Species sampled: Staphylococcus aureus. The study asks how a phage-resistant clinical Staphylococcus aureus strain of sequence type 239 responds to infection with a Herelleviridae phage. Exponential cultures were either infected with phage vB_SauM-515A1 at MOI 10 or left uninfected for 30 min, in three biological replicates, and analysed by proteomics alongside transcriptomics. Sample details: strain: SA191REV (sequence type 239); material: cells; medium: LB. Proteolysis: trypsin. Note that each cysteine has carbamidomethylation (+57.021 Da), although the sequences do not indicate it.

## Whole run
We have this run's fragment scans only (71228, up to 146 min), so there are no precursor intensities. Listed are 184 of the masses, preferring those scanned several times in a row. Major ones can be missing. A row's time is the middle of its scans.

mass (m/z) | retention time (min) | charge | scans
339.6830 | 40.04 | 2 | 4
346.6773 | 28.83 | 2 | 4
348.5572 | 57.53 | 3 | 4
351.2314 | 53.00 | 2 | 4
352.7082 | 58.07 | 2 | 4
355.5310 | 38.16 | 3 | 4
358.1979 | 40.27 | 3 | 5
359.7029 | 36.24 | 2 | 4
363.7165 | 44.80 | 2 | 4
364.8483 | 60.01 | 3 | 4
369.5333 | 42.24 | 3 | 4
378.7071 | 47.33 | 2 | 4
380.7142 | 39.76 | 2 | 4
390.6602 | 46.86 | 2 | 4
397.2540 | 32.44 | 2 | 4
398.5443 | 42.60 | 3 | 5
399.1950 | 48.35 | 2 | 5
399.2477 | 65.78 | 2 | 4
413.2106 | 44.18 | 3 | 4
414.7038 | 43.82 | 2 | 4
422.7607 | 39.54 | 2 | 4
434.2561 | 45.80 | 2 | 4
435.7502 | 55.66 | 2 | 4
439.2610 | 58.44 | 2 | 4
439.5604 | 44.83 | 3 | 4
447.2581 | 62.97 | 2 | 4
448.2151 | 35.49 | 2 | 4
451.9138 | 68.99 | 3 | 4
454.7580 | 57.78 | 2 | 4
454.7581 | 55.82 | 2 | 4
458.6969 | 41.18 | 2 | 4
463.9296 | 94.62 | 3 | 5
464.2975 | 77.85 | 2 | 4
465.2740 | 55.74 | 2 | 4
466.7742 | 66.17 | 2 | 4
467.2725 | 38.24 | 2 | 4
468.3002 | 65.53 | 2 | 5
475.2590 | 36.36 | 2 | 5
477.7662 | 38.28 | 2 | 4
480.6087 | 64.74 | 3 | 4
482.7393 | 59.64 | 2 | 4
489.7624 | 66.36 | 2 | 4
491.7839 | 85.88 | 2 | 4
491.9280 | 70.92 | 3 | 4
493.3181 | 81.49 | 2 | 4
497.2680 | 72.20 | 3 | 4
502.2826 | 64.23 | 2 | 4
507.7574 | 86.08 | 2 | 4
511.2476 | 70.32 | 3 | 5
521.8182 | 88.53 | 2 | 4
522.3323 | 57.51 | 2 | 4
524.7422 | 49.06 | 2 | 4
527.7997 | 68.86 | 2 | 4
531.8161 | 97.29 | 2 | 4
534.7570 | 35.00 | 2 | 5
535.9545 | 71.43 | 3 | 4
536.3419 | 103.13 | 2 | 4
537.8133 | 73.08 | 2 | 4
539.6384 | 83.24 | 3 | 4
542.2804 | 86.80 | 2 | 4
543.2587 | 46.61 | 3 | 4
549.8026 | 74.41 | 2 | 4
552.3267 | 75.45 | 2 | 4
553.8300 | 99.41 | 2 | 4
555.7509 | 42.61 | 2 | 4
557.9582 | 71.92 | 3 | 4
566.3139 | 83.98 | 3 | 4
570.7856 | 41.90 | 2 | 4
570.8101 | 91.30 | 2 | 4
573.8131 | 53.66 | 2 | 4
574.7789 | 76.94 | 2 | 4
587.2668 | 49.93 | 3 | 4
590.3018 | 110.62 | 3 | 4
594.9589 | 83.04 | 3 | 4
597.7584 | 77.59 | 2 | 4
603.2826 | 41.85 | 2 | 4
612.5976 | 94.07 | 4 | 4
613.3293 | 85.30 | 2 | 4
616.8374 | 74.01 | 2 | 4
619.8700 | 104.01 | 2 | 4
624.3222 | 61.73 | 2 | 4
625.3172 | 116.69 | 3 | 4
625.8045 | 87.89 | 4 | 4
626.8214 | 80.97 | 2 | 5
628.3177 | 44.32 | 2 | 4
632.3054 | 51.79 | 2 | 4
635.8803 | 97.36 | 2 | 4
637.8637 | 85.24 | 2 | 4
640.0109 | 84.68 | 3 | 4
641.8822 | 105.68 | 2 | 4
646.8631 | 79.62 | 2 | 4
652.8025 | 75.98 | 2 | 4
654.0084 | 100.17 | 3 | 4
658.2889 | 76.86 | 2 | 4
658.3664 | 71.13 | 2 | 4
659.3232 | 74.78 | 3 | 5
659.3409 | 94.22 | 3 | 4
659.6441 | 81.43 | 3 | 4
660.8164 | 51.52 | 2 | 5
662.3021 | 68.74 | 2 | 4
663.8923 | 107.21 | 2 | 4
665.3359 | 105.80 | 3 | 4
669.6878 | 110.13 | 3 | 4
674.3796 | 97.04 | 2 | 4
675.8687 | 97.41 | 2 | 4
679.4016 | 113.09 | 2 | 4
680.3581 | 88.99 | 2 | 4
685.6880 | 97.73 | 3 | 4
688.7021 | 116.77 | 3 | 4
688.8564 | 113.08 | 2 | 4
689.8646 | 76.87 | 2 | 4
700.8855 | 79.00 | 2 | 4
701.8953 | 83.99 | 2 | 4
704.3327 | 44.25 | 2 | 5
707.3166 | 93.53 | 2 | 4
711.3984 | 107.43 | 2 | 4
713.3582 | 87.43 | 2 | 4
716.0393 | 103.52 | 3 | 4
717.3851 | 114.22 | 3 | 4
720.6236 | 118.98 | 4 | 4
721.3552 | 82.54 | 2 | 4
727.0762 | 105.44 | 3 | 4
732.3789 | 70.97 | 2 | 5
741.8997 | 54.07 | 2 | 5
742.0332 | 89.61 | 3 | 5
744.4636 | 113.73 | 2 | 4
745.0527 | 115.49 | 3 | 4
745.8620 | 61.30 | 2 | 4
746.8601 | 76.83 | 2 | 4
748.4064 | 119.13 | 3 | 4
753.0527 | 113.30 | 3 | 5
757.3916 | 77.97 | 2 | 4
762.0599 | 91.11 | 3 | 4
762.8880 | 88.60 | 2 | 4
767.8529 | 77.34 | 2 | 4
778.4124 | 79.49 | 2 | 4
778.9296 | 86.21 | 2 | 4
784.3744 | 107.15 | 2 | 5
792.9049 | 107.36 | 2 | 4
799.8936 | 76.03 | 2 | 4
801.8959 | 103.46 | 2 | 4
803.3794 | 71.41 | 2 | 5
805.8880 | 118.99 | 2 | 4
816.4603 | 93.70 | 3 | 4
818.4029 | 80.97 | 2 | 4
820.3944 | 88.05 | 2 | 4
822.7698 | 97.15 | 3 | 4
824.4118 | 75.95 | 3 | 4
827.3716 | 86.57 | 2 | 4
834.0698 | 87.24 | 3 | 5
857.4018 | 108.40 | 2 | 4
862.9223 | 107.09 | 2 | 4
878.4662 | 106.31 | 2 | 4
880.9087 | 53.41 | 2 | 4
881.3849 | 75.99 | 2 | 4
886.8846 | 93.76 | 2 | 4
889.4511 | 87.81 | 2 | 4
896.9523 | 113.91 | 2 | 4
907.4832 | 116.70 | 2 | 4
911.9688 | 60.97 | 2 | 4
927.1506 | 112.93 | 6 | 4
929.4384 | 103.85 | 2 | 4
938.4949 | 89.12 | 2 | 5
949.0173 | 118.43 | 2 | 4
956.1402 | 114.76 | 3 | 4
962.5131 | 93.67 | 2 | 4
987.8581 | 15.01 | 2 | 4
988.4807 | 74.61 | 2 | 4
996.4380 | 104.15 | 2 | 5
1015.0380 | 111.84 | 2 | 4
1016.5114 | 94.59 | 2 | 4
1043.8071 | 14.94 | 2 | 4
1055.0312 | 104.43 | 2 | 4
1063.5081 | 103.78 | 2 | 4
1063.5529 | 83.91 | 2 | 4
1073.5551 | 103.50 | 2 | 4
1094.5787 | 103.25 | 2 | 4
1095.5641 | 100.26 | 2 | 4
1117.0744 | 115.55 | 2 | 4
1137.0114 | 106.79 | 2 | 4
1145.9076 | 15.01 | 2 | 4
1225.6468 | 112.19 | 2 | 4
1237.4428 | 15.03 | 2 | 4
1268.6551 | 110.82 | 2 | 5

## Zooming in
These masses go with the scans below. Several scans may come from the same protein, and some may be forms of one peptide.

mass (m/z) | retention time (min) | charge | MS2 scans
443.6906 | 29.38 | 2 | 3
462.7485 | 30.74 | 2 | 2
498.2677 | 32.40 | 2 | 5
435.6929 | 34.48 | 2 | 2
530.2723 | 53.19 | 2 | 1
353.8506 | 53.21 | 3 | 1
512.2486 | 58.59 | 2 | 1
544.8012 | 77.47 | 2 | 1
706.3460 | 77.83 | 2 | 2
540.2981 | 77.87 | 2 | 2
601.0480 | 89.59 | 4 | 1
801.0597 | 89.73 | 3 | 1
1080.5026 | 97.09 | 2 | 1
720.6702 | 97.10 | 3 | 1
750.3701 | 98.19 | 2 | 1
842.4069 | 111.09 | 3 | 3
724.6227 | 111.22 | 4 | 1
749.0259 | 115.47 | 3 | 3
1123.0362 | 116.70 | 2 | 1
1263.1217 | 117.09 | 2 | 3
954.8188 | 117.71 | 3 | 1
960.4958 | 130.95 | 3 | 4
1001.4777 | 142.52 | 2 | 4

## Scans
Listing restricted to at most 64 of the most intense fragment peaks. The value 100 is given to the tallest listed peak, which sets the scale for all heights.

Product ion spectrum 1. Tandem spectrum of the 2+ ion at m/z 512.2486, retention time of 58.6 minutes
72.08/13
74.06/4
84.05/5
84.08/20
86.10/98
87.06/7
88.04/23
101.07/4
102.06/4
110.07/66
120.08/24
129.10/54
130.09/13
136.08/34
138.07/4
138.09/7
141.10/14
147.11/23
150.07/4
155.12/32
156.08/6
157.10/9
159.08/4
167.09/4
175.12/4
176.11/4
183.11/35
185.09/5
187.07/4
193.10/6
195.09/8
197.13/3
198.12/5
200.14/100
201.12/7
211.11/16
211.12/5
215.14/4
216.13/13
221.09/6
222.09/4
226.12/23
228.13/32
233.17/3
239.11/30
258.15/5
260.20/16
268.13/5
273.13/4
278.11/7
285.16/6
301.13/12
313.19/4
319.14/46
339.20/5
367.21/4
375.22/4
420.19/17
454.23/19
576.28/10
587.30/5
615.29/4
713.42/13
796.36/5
Candidate sequences:
1. NLGYGVTHY [0.98]
Matched peaks:
200.14: a2
86.10: imm. L/I
110.07: imm. H
129.10: internal GV-CO
319.14: y2
183.11: internal VT-H2O
136.08: imm. Y
228.13: b2
239.11: internal TH
420.19: y3
211.11: b2-NH3
72.08: imm. V
301.13: y2-H2O
576.28: y5
157.10: internal GV
87.06: a1
278.11: internal GYG
201.12: internal VT
193.10: internal GY-CO
285.16: b3
221.09: internal GY
211.12: internal TH-CO
796.36: y7
258.15: internal GVT
268.13: b3-NH3
74.06: imm. T

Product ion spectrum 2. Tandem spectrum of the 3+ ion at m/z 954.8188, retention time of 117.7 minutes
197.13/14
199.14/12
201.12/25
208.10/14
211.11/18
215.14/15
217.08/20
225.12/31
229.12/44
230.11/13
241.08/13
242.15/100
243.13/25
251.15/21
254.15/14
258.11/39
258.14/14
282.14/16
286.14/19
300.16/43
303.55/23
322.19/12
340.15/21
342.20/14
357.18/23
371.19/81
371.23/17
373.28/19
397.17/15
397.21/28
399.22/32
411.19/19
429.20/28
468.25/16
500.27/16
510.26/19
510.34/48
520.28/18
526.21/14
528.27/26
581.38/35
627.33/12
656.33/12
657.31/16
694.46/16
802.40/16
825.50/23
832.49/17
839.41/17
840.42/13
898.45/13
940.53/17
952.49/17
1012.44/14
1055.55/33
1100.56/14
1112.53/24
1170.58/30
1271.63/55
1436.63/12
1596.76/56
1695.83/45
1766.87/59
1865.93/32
Candidate sequences:
1. IQEVEGLEVVAVN[-17.0265]DLTDDDMLAHLLK [0.70]
Matched peaks:
242.15: b2
371.19: b3
1766.87: y16
1596.76: y14
1271.63: y11
510.34: y4
1695.83: y15
229.12: internal EV
300.16: internal EGL
258.11: internal QE
581.38: y5
1055.55: y9
1865.93: y17
399.22: internal VEGL
225.12: b2-NH3
1170.58: y10
429.20: internal EGLE
201.12: internal EV-CO
243.13: internal LE
357.18: internal QEV
825.50: y7
251.15: internal HL
217.08: internal TD
286.14: internal VEG
373.28: y3
211.11: internal EV-H2O
940.53: y8
839.41: y15-H2O^2
282.14: internal EGL-H2O
694.46: y6
215.14: internal LT
197.13: internal LT-H2O
342.20: internal LEV
898.45: b8
230.11: internal QE-CO
322.19: internal LAH
199.14: internal VV
656.33: b6

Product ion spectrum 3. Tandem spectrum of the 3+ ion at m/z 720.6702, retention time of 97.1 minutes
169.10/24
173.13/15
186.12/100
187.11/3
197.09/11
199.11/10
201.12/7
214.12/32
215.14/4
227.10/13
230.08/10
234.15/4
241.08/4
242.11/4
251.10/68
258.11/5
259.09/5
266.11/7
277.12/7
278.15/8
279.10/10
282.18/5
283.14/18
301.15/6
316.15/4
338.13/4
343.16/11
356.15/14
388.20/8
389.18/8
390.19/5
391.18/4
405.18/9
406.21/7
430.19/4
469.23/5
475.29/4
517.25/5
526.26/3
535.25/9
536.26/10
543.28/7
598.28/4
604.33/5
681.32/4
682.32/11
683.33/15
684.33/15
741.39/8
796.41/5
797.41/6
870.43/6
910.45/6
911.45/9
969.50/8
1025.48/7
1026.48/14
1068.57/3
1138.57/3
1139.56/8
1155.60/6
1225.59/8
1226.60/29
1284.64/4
Candidate sequences:
1. DYEPEELESVVEHEIQSK [0.99]
Matched peaks:
251.10: a2
279.10: b2
741.39: y6
969.50: y8
1155.60: y10
870.43: y7
604.33: y5
234.15: y2
1284.64: y11
475.29: y4
1138.57: y10-NH3
1068.57: y9
Looks chimeric with: NVSLDNLFEQMK (2+), giving b2 214.12, y2 278.15, b3 301.15, y3 406.21, y4 535.25, y5 682.32

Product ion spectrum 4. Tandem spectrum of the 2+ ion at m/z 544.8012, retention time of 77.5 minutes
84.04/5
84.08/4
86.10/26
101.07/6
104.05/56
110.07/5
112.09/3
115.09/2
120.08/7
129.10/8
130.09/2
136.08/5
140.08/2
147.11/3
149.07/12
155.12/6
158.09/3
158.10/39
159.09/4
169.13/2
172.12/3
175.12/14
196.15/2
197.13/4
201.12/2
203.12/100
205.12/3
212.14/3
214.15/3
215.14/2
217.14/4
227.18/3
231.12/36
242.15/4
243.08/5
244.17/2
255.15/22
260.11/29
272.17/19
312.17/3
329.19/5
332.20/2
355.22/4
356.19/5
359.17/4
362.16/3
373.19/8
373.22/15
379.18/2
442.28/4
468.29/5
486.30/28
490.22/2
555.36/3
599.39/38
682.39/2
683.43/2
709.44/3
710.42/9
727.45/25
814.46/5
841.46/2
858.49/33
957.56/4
Candidate sequences:
1. MVMQILTPR [0.99]
Matched peaks:
203.12: a2
104.05: imm. M
599.39: y5
231.12: b2
858.49: y7
260.11: internal MQ
486.30: y4
86.10: imm. L/I
727.45: y6
255.15: y2-NH3
272.17: y2
373.22: y3
175.12: y1
710.42: y6-NH3
373.19: internal MQI
101.07: imm. Q
356.19: y3-NH3
84.04: imm. Q-NH3
468.29: y4-H2O
957.56: y8
359.17: internal VMQ
355.22: y6-H2O^2
197.13: internal LT-H2O
242.15: internal QI
362.16: b3
214.15: internal QI-CO
709.44: y6-H2O
112.09: imm. R-NH3
227.18: internal IL
158.09: y1-NH3
215.14: internal LT
841.46: y7-NH3
490.22: b4

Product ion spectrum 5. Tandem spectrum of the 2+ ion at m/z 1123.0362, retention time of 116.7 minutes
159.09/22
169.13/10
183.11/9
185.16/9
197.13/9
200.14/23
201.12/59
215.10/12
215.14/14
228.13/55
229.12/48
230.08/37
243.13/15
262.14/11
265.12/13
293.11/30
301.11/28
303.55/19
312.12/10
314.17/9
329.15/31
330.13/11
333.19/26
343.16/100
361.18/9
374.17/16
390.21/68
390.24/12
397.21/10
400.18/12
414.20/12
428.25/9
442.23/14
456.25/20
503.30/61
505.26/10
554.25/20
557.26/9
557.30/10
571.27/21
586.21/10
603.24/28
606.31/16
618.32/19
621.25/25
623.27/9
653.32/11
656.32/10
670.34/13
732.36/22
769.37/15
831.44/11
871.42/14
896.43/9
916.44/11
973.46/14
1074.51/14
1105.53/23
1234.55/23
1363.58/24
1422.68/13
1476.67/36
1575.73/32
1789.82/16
Candidate sequences:
1. DLNIDVVLECTGFYTDKDK [0.99]
Matched peaks:
343.16: b3
201.12: a2
229.12: b2
1476.67: y12
1575.73: y13
1363.58: y11
1234.55: y10
571.27: b5
554.25: b5-NH3
456.25: b4
606.31: y5
1789.82: y15
769.37: y6
442.23: internal NIDV
1074.51: y9
973.46: y8
670.34: b6
390.24: y3
916.44: y7
653.32: b6-NH3
262.14: y2
505.26: y4
314.17: internal DVV
428.25: a4

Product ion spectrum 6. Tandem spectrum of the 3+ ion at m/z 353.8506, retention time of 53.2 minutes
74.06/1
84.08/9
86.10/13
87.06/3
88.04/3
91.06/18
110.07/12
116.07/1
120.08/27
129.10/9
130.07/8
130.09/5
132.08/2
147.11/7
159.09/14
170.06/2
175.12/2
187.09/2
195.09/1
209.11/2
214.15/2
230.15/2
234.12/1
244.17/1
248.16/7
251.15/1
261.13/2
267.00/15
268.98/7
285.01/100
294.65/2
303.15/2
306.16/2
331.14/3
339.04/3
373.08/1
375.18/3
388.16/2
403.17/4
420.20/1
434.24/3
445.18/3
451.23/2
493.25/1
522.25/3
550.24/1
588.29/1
Candidate sequences:
1. NIHGGFWTK [0.90]
Matched peaks:
120.08: imm. F
159.09: imm. W
86.10: imm. L/I
110.07: imm. H
84.08: imm. K-NH3
129.10: y1-H2O
147.11: y1
248.16: y2
130.09: y1-NH3
87.06: a1
434.24: y3
230.15: y2-H2O
209.11: y3-NH3^2
74.06: y1^2
116.07: y2-NH3^2

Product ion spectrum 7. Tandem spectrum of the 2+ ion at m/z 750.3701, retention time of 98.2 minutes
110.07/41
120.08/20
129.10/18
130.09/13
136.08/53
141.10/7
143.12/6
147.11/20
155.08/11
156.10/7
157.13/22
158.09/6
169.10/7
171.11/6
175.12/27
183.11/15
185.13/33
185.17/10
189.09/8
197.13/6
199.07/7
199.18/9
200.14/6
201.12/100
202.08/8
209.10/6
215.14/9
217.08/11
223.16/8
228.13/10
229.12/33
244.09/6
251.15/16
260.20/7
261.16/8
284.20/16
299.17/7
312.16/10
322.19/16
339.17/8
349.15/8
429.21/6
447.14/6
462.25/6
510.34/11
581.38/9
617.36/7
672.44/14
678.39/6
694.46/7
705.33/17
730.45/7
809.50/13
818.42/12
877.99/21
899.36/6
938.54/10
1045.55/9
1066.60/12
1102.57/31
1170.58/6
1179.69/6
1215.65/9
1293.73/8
Candidate sequences:
1. DLTDDDMLAHLLK [0.99]
Matched peaks:
201.12: a2
110.07: imm. H
229.12: b2
147.11: y1
129.10: y1-H2O
322.19: internal LAH
130.09: y1-NH3
510.34: y4
312.16: b3-H2O
581.38: y5
260.20: y2
694.46: y6
1170.58: y10
447.14: internal TDDD

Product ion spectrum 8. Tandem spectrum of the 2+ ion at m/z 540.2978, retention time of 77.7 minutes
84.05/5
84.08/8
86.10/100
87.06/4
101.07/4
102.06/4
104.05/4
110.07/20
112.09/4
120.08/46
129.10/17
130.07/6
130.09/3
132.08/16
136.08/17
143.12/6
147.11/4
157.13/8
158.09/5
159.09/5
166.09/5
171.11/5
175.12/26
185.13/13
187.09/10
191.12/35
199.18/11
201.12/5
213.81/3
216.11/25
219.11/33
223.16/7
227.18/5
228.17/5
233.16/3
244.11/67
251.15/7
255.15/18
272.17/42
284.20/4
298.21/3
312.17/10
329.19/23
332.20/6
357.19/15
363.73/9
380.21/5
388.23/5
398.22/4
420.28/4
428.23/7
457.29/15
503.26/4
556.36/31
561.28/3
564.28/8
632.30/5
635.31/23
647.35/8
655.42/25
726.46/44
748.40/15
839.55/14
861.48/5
Candidate sequences:
1. AFIIAYEPR [0.99]
Matched peaks:
86.10: imm. L/I
120.08: imm. F
272.17: y2
191.12: a2
219.11: b2
175.12: y1
635.31: y5
255.15: y2-NH3
136.08: imm. Y
748.40: y6
185.13: internal IA
199.18: internal II-CO
564.28: y4
157.13: internal IA-CO
332.20: b3
861.48: y7
158.09: y1-NH3
84.05: imm. E-H2O
227.18: internal II
102.06: imm. E
112.09: imm. R-NH3
298.21: internal IIA

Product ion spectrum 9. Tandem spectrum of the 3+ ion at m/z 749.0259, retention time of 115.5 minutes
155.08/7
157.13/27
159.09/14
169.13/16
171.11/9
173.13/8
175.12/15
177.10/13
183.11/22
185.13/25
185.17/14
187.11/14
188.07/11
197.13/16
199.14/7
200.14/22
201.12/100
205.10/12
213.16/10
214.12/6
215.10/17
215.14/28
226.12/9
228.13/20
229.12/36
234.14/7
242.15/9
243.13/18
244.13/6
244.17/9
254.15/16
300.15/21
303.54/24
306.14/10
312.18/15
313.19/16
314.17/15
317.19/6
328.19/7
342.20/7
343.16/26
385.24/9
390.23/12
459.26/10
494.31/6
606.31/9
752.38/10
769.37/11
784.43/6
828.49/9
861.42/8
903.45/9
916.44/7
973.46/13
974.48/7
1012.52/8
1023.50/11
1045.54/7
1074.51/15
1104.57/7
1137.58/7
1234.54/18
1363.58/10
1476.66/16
Same neutral mass as scan 5, at another charge. Shared peaks include that scan's y5, y6, y7, y8, y9, y10, y11 and y12.
Candidate sequences:
1. DLNIDVVLECTGFYTDKDK [0.99]
Matched peaks:
201.12: a2
229.12: b2
343.16: b3
1234.54: y10
1476.66: y12
314.17: internal DVV
1074.51: y9
187.11: y3-NH3^2
973.46: y8
390.23: y3
769.37: y6
306.14: internal TGF
752.38: b7-NH3
1363.58: y11
606.31: y5
328.19: internal IDV
342.20: internal VLE
916.44: y7
244.13: y2-H2O

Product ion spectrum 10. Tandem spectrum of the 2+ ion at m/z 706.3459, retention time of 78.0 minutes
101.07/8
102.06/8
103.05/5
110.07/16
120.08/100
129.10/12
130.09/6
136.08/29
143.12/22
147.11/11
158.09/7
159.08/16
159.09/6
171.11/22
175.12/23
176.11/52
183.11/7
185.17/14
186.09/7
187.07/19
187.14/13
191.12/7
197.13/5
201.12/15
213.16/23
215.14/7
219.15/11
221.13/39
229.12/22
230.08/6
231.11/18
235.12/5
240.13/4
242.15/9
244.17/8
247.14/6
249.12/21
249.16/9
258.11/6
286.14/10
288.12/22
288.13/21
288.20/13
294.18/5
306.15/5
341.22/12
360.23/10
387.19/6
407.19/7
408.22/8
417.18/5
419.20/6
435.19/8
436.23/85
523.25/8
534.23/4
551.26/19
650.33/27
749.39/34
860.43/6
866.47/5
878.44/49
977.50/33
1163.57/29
Candidate sequences:
1. FTGEVEVVDGGFR [0.99]
Matched peaks:
120.08: imm. F
436.23: y4
878.44: y8
221.13: a2
749.39: y7
977.50: y9
1163.57: y11
650.33: y6
175.12: y1
288.12: internal TGE
229.12: internal EV
249.12: b2
288.13: b3-H2O
551.26: y5
187.07: internal GE
231.11: b2-H2O
159.08: internal TG
201.12: internal EV-CO
286.14: internal GEV
435.19: b4
102.06: imm. E
407.19: a4
158.09: y1-NH3
860.43: y8-H2O
387.19: internal TGEV
419.20: y4-NH3
230.08: internal DGG
306.15: b3
417.18: b4-H2O
534.23: y5-NH3

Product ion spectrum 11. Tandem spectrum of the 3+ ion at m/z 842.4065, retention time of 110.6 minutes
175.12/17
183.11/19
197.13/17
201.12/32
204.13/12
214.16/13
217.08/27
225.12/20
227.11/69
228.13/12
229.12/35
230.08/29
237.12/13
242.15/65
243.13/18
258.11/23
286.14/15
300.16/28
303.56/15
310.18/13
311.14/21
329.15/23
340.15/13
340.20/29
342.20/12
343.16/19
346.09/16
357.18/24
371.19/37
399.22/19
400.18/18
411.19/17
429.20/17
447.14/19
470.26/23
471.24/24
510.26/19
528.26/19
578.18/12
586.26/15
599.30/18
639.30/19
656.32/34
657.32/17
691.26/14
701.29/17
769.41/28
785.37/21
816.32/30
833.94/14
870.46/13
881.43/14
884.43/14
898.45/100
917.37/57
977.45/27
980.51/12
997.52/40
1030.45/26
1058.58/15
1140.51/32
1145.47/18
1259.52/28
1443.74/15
Candidate sequences:
1. IQEVEGLEVVAVNDLTDDDMLAH [0.99]
Matched peaks:
898.45: b8
227.11: y2
242.15: b2
917.37: y8
997.52: b9
371.19: b3
229.12: internal EV
656.32: b6
201.12: internal EV-CO
816.32: y7
230.08: internal ND
340.20: y3
769.41: b7
1259.52: y11
300.16: internal EGL
217.08: internal TD
1030.45: y9
471.24: y4
357.18: internal QEV
470.26: b4
329.15: internal VND
258.11: internal QE
225.12: b2-NH3
639.30: b6-NH3
343.16: internal NDL
399.22: internal VEGL
447.14: internal TDDD
1145.47: y10
243.13: internal LE
599.30: b5
400.18: internal AVND
701.29: y6
429.20: internal EGLE
346.09: internal DDD
286.14: internal VEG
586.26: y5
881.43: b8-NH3
214.16: a2
870.46: a8
342.20: internal LEV

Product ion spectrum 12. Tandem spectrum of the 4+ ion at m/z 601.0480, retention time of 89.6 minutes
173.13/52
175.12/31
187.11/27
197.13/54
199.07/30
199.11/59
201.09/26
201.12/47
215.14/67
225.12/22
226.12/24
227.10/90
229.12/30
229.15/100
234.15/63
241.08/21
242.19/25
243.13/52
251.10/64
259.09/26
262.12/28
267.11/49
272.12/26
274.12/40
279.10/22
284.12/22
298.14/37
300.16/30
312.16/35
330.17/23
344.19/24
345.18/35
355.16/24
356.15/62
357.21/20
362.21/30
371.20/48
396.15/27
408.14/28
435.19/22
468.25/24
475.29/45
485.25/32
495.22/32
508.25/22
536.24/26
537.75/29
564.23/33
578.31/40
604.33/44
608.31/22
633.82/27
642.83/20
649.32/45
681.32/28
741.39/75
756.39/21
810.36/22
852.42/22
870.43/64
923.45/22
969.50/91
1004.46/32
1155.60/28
Compared with scan 3, this peptide measures about 241.17 Da heavier. The peaks in common include scan 3's y2, y4, y5, y6, y7, y8 and y10.
Candidate sequences:
1. LKDYEPEELESVVEHEIQSK [0.99]
Matched peaks:
969.50: y8
741.39: y6
870.43: y7
234.15: y2
356.15: internal EPE
371.20: y6^2
475.29: y4
649.32: b5
604.33: y5
578.31: y10^2
345.18: y3-NH3
312.16: internal LES-H2O
485.25: y8^2
1004.46: b8
495.22: internal VEHE
362.21: y3
1155.60: y10
408.14: internal DYE
633.82: y11-H2O^2
396.15: internal EHE
536.24: internal KDYE
242.19: b2
344.19: y3-H2O
330.17: internal LES
852.42: y7-H2O
357.21: b3
642.83: y11^2

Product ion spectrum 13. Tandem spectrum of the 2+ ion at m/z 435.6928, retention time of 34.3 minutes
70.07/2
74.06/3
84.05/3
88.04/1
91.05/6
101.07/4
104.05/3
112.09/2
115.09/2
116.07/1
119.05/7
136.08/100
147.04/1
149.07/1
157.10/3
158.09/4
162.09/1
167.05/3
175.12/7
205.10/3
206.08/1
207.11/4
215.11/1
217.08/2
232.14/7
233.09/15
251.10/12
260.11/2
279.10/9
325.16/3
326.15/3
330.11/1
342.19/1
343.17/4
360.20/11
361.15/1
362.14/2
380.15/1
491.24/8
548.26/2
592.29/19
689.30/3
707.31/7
Candidate sequences:
1. YDTMQGR [0.99]
Matched peaks:
136.08: imm. Y
592.29: y5
251.10: a2
360.20: y3
279.10: b2
491.24: y4
175.12: y1
232.14: y2
707.31: y6
343.17: y3-NH3
101.07: imm. Q
158.09: y1-NH3
104.05: imm. M
689.30: y6-H2O
84.05: imm. Q-NH3
74.06: imm. T
112.09: imm. R-NH3
260.11: internal MQ
217.08: internal DT
362.14: b3-H2O
215.11: y2-NH3
88.04: imm. D
380.15: b3
361.15: internal TMQ
342.19: y3-H2O

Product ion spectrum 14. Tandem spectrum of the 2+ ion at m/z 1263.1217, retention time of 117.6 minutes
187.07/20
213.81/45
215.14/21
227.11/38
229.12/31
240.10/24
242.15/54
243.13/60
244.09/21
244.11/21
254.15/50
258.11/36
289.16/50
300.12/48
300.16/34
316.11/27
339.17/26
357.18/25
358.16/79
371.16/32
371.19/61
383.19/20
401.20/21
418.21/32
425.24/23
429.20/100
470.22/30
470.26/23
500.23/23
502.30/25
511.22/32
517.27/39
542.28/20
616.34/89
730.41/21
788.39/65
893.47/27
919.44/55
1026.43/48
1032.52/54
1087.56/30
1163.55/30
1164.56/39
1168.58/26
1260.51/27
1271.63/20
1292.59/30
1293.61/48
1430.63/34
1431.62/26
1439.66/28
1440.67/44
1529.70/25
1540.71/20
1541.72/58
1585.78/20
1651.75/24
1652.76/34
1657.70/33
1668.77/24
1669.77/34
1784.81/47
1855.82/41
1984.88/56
Candidate sequences:
1. IQEVEGLEVVAVNDLTDDDMLAH [0.30]
Matched peaks:
371.19: b3
242.15: b2
227.11: y2
470.26: b4

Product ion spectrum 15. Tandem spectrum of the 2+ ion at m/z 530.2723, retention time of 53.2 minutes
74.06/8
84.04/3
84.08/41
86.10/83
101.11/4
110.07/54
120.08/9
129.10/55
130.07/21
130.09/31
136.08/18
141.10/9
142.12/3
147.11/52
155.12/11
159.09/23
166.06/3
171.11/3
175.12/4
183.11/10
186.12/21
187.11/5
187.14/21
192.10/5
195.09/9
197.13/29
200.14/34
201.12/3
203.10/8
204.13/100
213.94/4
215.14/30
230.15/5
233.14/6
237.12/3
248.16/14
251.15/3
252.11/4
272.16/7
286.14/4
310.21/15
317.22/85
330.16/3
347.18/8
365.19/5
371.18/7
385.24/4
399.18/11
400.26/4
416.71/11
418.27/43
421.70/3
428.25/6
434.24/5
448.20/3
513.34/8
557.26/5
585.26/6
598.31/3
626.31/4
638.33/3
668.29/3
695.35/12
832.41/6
Same neutral mass as scan 6, in a different charge state and at about the same time. Recurring here: that scan's y1, y2 and y3.
Candidate sequences:
1. NIHGGFWTK [0.99]
Matched peaks:
86.10: imm. L/I
129.10: y1-H2O
110.07: imm. H
147.11: y1
84.08: imm. K-NH3
200.14: a2
130.09: y1-NH3
159.09: imm. W
248.16: y2
695.35: y6
399.18: internal HGGF
416.71: y7^2
120.08: imm. F
74.06: imm. T
347.18: b3-H2O
832.41: y7
230.15: y2-H2O
365.19: b3
434.24: y3
252.11: internal HGG
101.11: imm. K
626.31: b6
638.33: y5
598.31: a6
448.20: internal GGFW

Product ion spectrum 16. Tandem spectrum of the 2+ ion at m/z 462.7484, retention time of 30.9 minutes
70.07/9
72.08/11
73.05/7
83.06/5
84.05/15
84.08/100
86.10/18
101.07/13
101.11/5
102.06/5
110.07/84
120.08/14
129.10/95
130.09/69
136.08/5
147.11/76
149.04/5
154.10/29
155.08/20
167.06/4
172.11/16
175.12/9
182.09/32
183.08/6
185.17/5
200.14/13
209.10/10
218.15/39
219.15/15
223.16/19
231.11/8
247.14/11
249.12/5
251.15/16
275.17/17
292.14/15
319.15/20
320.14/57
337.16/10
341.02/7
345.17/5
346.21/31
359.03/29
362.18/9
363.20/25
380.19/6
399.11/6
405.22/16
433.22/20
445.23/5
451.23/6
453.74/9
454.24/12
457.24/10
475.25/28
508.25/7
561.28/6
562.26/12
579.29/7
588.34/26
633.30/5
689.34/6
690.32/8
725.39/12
Candidate sequences:
1. QAHIEAGAK [0.99]
Matched peaks:
84.08: imm. K-NH3
129.10: y1-H2O
110.07: imm. H
147.11: y1
130.09: y1-NH3
320.14: b3-NH3
218.15: y2
182.09: b2-H2O
346.21: y4
475.25: y5
588.34: y6
363.20: y7^2
319.15: b3-H2O
433.22: b4-NH3
223.16: internal HI-CO
86.10: imm. L/I
275.17: y3
251.15: internal HI
172.11: a2
84.05: imm. E-H2O
101.07: a1
200.14: y2-H2O
454.24: prec-NH3^2
725.39: y7
562.26: b5-NH3
337.16: b3
209.10: internal AH
457.24: y5-H2O
453.74: prec-H2O^2
362.18: internal HIE-H2O
690.32: b7-NH3
579.29: b5
183.08: b2-NH3
689.34: b7-H2O
451.23: internal AHIE
561.28: b5-H2O
380.19: internal HIE
633.30: b6-NH3
345.17: b7-H2O^2
101.11: imm. K
102.06: imm. E

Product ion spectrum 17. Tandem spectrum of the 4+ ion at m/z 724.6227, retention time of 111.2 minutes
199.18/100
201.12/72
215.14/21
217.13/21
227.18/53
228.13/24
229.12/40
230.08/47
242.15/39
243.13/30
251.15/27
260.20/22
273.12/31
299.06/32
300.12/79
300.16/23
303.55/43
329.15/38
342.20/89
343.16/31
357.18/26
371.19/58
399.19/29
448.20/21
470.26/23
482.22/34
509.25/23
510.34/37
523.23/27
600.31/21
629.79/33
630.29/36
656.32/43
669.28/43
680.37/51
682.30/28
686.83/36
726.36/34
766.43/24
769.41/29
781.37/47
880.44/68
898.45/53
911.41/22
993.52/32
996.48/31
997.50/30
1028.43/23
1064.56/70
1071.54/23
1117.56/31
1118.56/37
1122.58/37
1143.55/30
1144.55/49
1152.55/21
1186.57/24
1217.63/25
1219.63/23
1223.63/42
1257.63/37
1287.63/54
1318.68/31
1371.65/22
Against scan 11, this peptide measures about 370.26 Da heavier. The peaks in common include scan 11's b2, b3, b4, b6, b7 and b8. Moved by the same mass: that scan's y6 to 1071.54 (y9 here), y7 to 1186.57 (y10 here), y8 to 1287.63 (y11 here).
Candidate sequences:
1. IQEVEGLEVVAVNDLTDDDM[+15.9949]LAHLLK [0.90]
Matched peaks:
342.20: internal LEV
880.44: b8-H2O
371.19: b3
1287.63: y11
898.45: b8
656.32: b6
1223.63: y11-CH4SO
242.15: b2
329.15: internal VND
510.34: y4
1122.58: y10-CH4SO
343.16: internal NDL
769.41: b7
357.18: internal QEV
1186.57: y10
300.16: internal EGL
1071.54: y9
470.26: b4
260.20: y2
Looks chimeric with: SANIALVVYADGEK (2+), giving b3 273.12, y4 448.20, y6 682.30, y7 781.37, y9 993.52, y10 1064.56

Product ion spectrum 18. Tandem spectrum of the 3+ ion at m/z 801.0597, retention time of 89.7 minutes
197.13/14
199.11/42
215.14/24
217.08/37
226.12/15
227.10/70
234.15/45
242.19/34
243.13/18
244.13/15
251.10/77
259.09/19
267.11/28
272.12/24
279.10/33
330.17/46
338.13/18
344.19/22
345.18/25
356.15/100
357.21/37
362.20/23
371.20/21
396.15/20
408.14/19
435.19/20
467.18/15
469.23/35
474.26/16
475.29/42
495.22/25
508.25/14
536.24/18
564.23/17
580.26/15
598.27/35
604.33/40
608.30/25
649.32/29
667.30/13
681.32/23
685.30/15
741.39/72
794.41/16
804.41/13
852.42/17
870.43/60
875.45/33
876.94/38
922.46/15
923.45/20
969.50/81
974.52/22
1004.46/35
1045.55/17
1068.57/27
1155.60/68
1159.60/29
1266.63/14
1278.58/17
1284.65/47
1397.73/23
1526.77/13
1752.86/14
The same neutral mass as scan 12, in a different charge state and at about the same time. Recurring here: that scan's y3, y4, y5, y6, y6^2, y7, y8 and y10.
Candidate sequences:
1. LKDYEPEELESVVEHEIQSK [0.90]
Matched peaks:
356.15: internal EPE
969.50: y8
251.10: internal DY-CO
741.39: y6
227.10: internal EP
1155.60: y10
870.43: y7
1284.65: y11
234.15: y2
475.29: y4
199.11: internal EP-CO
604.33: y5
876.94: y15^2
357.21: b3
469.23: internal PEEL
598.27: internal PEELE
1004.46: b8
242.19: b2
279.10: internal DY
649.32: b5
267.11: internal EH
1068.57: y9
495.22: internal VEHE
345.18: y3-NH3
215.14: internal EL-CO
1397.73: y12
362.20: y3
344.19: y3-H2O
371.20: y6^2
396.15: internal EHE
259.09: internal EE
408.14: internal DYE
338.13: internal EPE-H2O
536.24: internal KDYE
243.13: internal EL
852.42: y7-H2O
244.13: internal KD
685.30: internal PEELES
1266.63: y11-H2O
508.25: internal HEIQ
1752.86: y15
1526.77: y13
Looks chimeric with: TDLINAVAEQADLTK (2+), giving b2 217.08, b3 330.17, y7 804.41, y8 875.45, y9 974.52, y10 1045.55, y11 1159.60

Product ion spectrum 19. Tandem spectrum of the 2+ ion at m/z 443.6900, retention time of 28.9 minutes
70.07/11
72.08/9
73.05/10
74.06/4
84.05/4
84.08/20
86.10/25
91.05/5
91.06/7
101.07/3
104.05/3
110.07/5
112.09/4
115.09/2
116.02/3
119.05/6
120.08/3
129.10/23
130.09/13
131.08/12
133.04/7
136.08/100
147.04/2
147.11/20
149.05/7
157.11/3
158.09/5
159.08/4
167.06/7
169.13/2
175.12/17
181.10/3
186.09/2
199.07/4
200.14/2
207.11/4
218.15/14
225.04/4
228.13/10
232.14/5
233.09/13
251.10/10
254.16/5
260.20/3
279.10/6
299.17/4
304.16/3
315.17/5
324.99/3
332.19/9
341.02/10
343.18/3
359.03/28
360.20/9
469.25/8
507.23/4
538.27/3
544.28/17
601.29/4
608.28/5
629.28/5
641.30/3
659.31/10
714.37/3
Relative to scan 13, this peptide measures about 15.99 Da heavier. Recurring here: scan 13's b2, y1, y2 and y3. Moved by the same mass: that scan's y4 to 507.23, y5 to 608.28.
Candidate sequences:
1. YDTM[+15.9949]QGR [0.99]
Matched peaks:
136.08: imm. Y
544.28: y5-CH4SO
175.12: y1
659.31: y6-CH4SO
251.10: a2
360.20: y3
279.10: b2
608.28: y5
232.14: y2
158.09: y1-NH3
112.09: imm. R-NH3
84.05: imm. Q-NH3
74.06: imm. T
507.23: y4
157.11: y1-H2O
101.07: imm. Q
104.05: imm. M
343.18: y3-NH3

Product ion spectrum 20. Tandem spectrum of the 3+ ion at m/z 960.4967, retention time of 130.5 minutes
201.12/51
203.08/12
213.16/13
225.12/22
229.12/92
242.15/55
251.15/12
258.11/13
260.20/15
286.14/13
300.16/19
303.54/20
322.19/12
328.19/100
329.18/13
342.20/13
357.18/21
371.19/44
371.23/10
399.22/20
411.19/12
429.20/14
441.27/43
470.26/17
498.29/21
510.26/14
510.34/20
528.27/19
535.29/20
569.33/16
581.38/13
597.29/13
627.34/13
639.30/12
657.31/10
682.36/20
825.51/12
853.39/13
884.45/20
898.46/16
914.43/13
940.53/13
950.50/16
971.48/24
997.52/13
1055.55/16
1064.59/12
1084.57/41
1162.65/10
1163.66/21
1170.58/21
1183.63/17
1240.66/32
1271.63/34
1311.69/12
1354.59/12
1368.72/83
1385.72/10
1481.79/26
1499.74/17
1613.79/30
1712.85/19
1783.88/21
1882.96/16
Compared with scan 17, the neutral mass is about 15.99 Da lighter. Shared peaks include scan 17's b2, b3, b4, b8, y2 and y4. Moved by the same mass: that scan's y9 to 1055.55, y10 to 1170.58, y11 to 1271.63.
Candidate sequences:
1. IQEVEGLEVVAVNDLTDDDMLAHLLK [0.99]
Matched peaks:
328.19: internal EVV
242.15: b2
371.19: b3
441.27: internal LEVV
1271.63: y11
1613.79: y14
225.12: b2-NH3
357.18: internal QEV
1783.88: y16
1170.58: y10
399.22: internal VEGL
510.34: y4
1712.85: y15
300.16: internal EGL
1499.74: y13
470.26: b4
1882.96: y17
1055.55: y9
898.46: b8
260.20: y2
429.20: internal EGLE
342.20: internal LEV
997.52: b9
581.38: y5
940.53: y8
286.14: internal VEG
639.30: b6-NH3
322.19: internal LAH
825.51: y7

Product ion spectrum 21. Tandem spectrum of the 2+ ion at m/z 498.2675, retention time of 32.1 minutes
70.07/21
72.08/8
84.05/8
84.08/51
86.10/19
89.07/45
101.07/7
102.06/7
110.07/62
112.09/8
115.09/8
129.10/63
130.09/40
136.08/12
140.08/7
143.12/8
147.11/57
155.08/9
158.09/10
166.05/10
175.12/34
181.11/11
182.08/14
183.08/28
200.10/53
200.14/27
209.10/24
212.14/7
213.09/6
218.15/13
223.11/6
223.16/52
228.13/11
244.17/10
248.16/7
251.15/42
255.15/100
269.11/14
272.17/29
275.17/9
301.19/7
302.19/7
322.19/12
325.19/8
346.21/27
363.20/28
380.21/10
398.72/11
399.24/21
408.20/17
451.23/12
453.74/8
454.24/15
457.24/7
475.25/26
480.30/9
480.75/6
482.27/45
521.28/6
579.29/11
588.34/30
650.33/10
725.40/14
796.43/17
Relative to scan 16, this peptide measures about 71.04 Da heavier. Shared peaks include that scan's y1, y2, y3, y4, y5, y6, y7 and y7^2. Moved by the same mass: scan 16's b3 to 408.20 (b4 here), b5 to 650.33 (b6 here).
Candidate sequences:
1. AQAHIEAGAK [0.99]
Matched peaks:
129.10: y1-H2O
110.07: imm. H
147.11: y1
200.10: b2
84.08: imm. K-NH3
130.09: y1-NH3
588.34: y6
183.08: b2-NH3
363.20: y7^2
346.21: y4
200.14: y2-H2O
475.25: y5
86.10: imm. L/I
408.20: b4
796.43: y8
454.24: y9-NH3^2
725.40: y7
218.15: y2
322.19: internal AHI
451.23: internal AHIE
398.72: y8^2
650.33: b6
380.21: a4
275.17: y3
84.05: imm. E-H2O
453.74: y9-H2O^2
457.24: y5-H2O
102.06: imm. E
101.07: imm. Q
521.28: b5

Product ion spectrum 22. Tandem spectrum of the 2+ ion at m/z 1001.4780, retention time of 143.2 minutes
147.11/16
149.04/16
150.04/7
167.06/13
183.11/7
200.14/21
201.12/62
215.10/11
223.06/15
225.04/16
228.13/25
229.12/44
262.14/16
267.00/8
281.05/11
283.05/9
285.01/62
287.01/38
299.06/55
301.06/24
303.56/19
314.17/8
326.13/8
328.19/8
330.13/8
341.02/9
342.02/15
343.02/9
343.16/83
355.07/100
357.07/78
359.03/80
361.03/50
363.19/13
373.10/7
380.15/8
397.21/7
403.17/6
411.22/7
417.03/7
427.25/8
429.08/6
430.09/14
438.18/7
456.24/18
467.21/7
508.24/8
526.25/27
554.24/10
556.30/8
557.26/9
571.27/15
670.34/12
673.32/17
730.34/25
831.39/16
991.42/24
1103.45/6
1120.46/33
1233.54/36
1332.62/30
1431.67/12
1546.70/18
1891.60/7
Compared with scan 9, this peptide measures about 243.11 Da lighter. Recurring here: scan 9's b2 and b3. Shifted by that mass: that scan's y5 to 363.19 (y3 here), y6 to 526.25 (y4 here), y7 to 673.32 (y5 here), y8 to 730.34 (y6 here), y9 to 831.39 (y7 here).
Candidate sequences:
1. DLNIDVVLECTGFYTDK [0.99]
Matched peaks:
343.16: b3
201.12: a2
229.12: b2
1233.54: y10
1120.46: y9
1332.62: y11
526.25: y4
730.34: y6
991.42: y8
1546.70: y13
456.24: b4
673.32: y5
147.11: y1
262.14: y2
831.39: y7
571.27: b5
363.19: y3
1431.67: y12
670.34: b6
554.24: b5-NH3
314.17: internal DVV
326.13: b3-NH3
508.24: y4-H2O
427.25: internal IDVV
380.15: internal YTD
328.19: internal IDV
403.17: internal LEC

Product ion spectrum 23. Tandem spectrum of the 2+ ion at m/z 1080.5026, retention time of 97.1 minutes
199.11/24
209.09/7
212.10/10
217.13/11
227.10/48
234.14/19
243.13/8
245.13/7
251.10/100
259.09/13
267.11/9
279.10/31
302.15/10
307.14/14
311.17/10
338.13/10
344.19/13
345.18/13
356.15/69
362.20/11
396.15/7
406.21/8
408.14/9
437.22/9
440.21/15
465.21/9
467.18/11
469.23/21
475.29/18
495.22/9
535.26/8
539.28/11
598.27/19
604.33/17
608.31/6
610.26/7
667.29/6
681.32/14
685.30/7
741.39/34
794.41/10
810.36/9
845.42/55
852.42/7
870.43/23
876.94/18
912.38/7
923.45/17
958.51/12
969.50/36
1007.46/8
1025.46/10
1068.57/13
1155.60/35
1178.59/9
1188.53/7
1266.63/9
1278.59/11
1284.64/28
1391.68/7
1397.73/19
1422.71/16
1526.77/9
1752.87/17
Same neutral mass as scan 3, in a different charge state and at about the same time. Shared peaks include scan 3's y4, y5, y6, y7, y8, y9, y10 and y11.
Candidate sequences:
1. DYEPEELESVVEHEIQSK [0.99]
Matched peaks:
251.10: a2
356.15: internal EPE
227.10: internal EP
969.50: y8
1155.60: y10
741.39: y6
279.10: b2
1284.64: y11
199.11: internal EP-CO
870.43: y7
469.23: internal PEEL
234.14: y2
598.27: internal PEELE
1397.73: y12
876.94: y15^2
475.29: y4
1752.87: y15
604.33: y5
1068.57: y9
345.18: y3-NH3
259.09: internal EE
344.19: y3-H2O
362.20: y3
338.13: internal EPE-H2O
408.14: b3
1526.77: y13
495.22: internal VEHE
267.11: internal EH
1266.63: y11-H2O
1007.46: b17^2
243.13: internal EL
396.15: internal EHE
852.42: y7-H2O
209.09: internal EP-H2O
685.30: internal PEELES

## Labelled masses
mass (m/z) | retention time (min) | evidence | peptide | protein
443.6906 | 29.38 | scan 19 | YDTM[+15.9949]QGR | gapA
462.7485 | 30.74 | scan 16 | QAHIEAGAK | gapA
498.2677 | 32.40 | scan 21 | AQAHIEAGAK | gapA
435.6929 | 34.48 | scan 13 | YDTMQGR | gapA
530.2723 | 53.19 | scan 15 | NIHGGFWTK | SAV1911
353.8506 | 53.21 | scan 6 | NIHGGFWTK | SAV1911
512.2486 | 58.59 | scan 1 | NLGYGVTHY | SAV1911
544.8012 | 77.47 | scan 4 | MVMQILTPR | SAV1911
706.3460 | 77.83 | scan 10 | FTGEVEVVDGGFR | gapA
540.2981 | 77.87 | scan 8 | AFIIAYEPR | SAV1911
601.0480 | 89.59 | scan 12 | LKDYEPEELESVVEHEIQSK | SAV1911
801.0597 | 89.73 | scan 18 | LKDYEPEELESVVEHEIQSK | SAV1911
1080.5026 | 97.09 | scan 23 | DYEPEELESVVEHEIQSK | SAV1911
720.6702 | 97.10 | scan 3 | DYEPEELESVVEHEIQSK | SAV1911
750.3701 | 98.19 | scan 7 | DLTDDDMLAHLLK | gapA
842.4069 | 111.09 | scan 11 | IQEVEGLEVVAVNDLTDDDMLAH | gapA
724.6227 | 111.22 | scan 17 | IQEVEGLEVVAVNDLTDDDM[+15.9949]LAHLLK | gapA
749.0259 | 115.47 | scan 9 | DLNIDVVLECTGFYTDKDK | gapA
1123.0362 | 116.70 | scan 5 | DLNIDVVLECTGFYTDKDK | gapA
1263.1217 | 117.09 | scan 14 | IQEVEGLEVVAVNDLTDDDMLAH (only a guess) | gapA, if the peptide is right
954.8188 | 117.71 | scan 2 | IQEVEGLEVVAVN[-17.0265]DLTDDDMLAHLLK (uncertain) | gapA, if the peptide is right
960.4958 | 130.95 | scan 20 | IQEVEGLEVVAVNDLTDDDMLAHLLK | gapA
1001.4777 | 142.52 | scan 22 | DLNIDVVLECTGFYTDK | gapA

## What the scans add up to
- Scans 1, 3, 4, 6, 8, 12, 15, 18 and 23: 6 peptides of UPF0316 protein SAV1911 (SAV1911, P61543). These scans cover residues 114-122, 132-140, 157-174 and 181-200 of its 200 residues.
- Scans 5, 7, 9, 10, 11, 13, 16, 17, 19, 20, 21 and 22: 9 peptides of Glyceraldehyde-3-phosphate dehydrogenase (gapA, P0A038). These scans cover residues 21-66 and 87-115 of its 336 residues. Scans 2 and 14 may belong here too.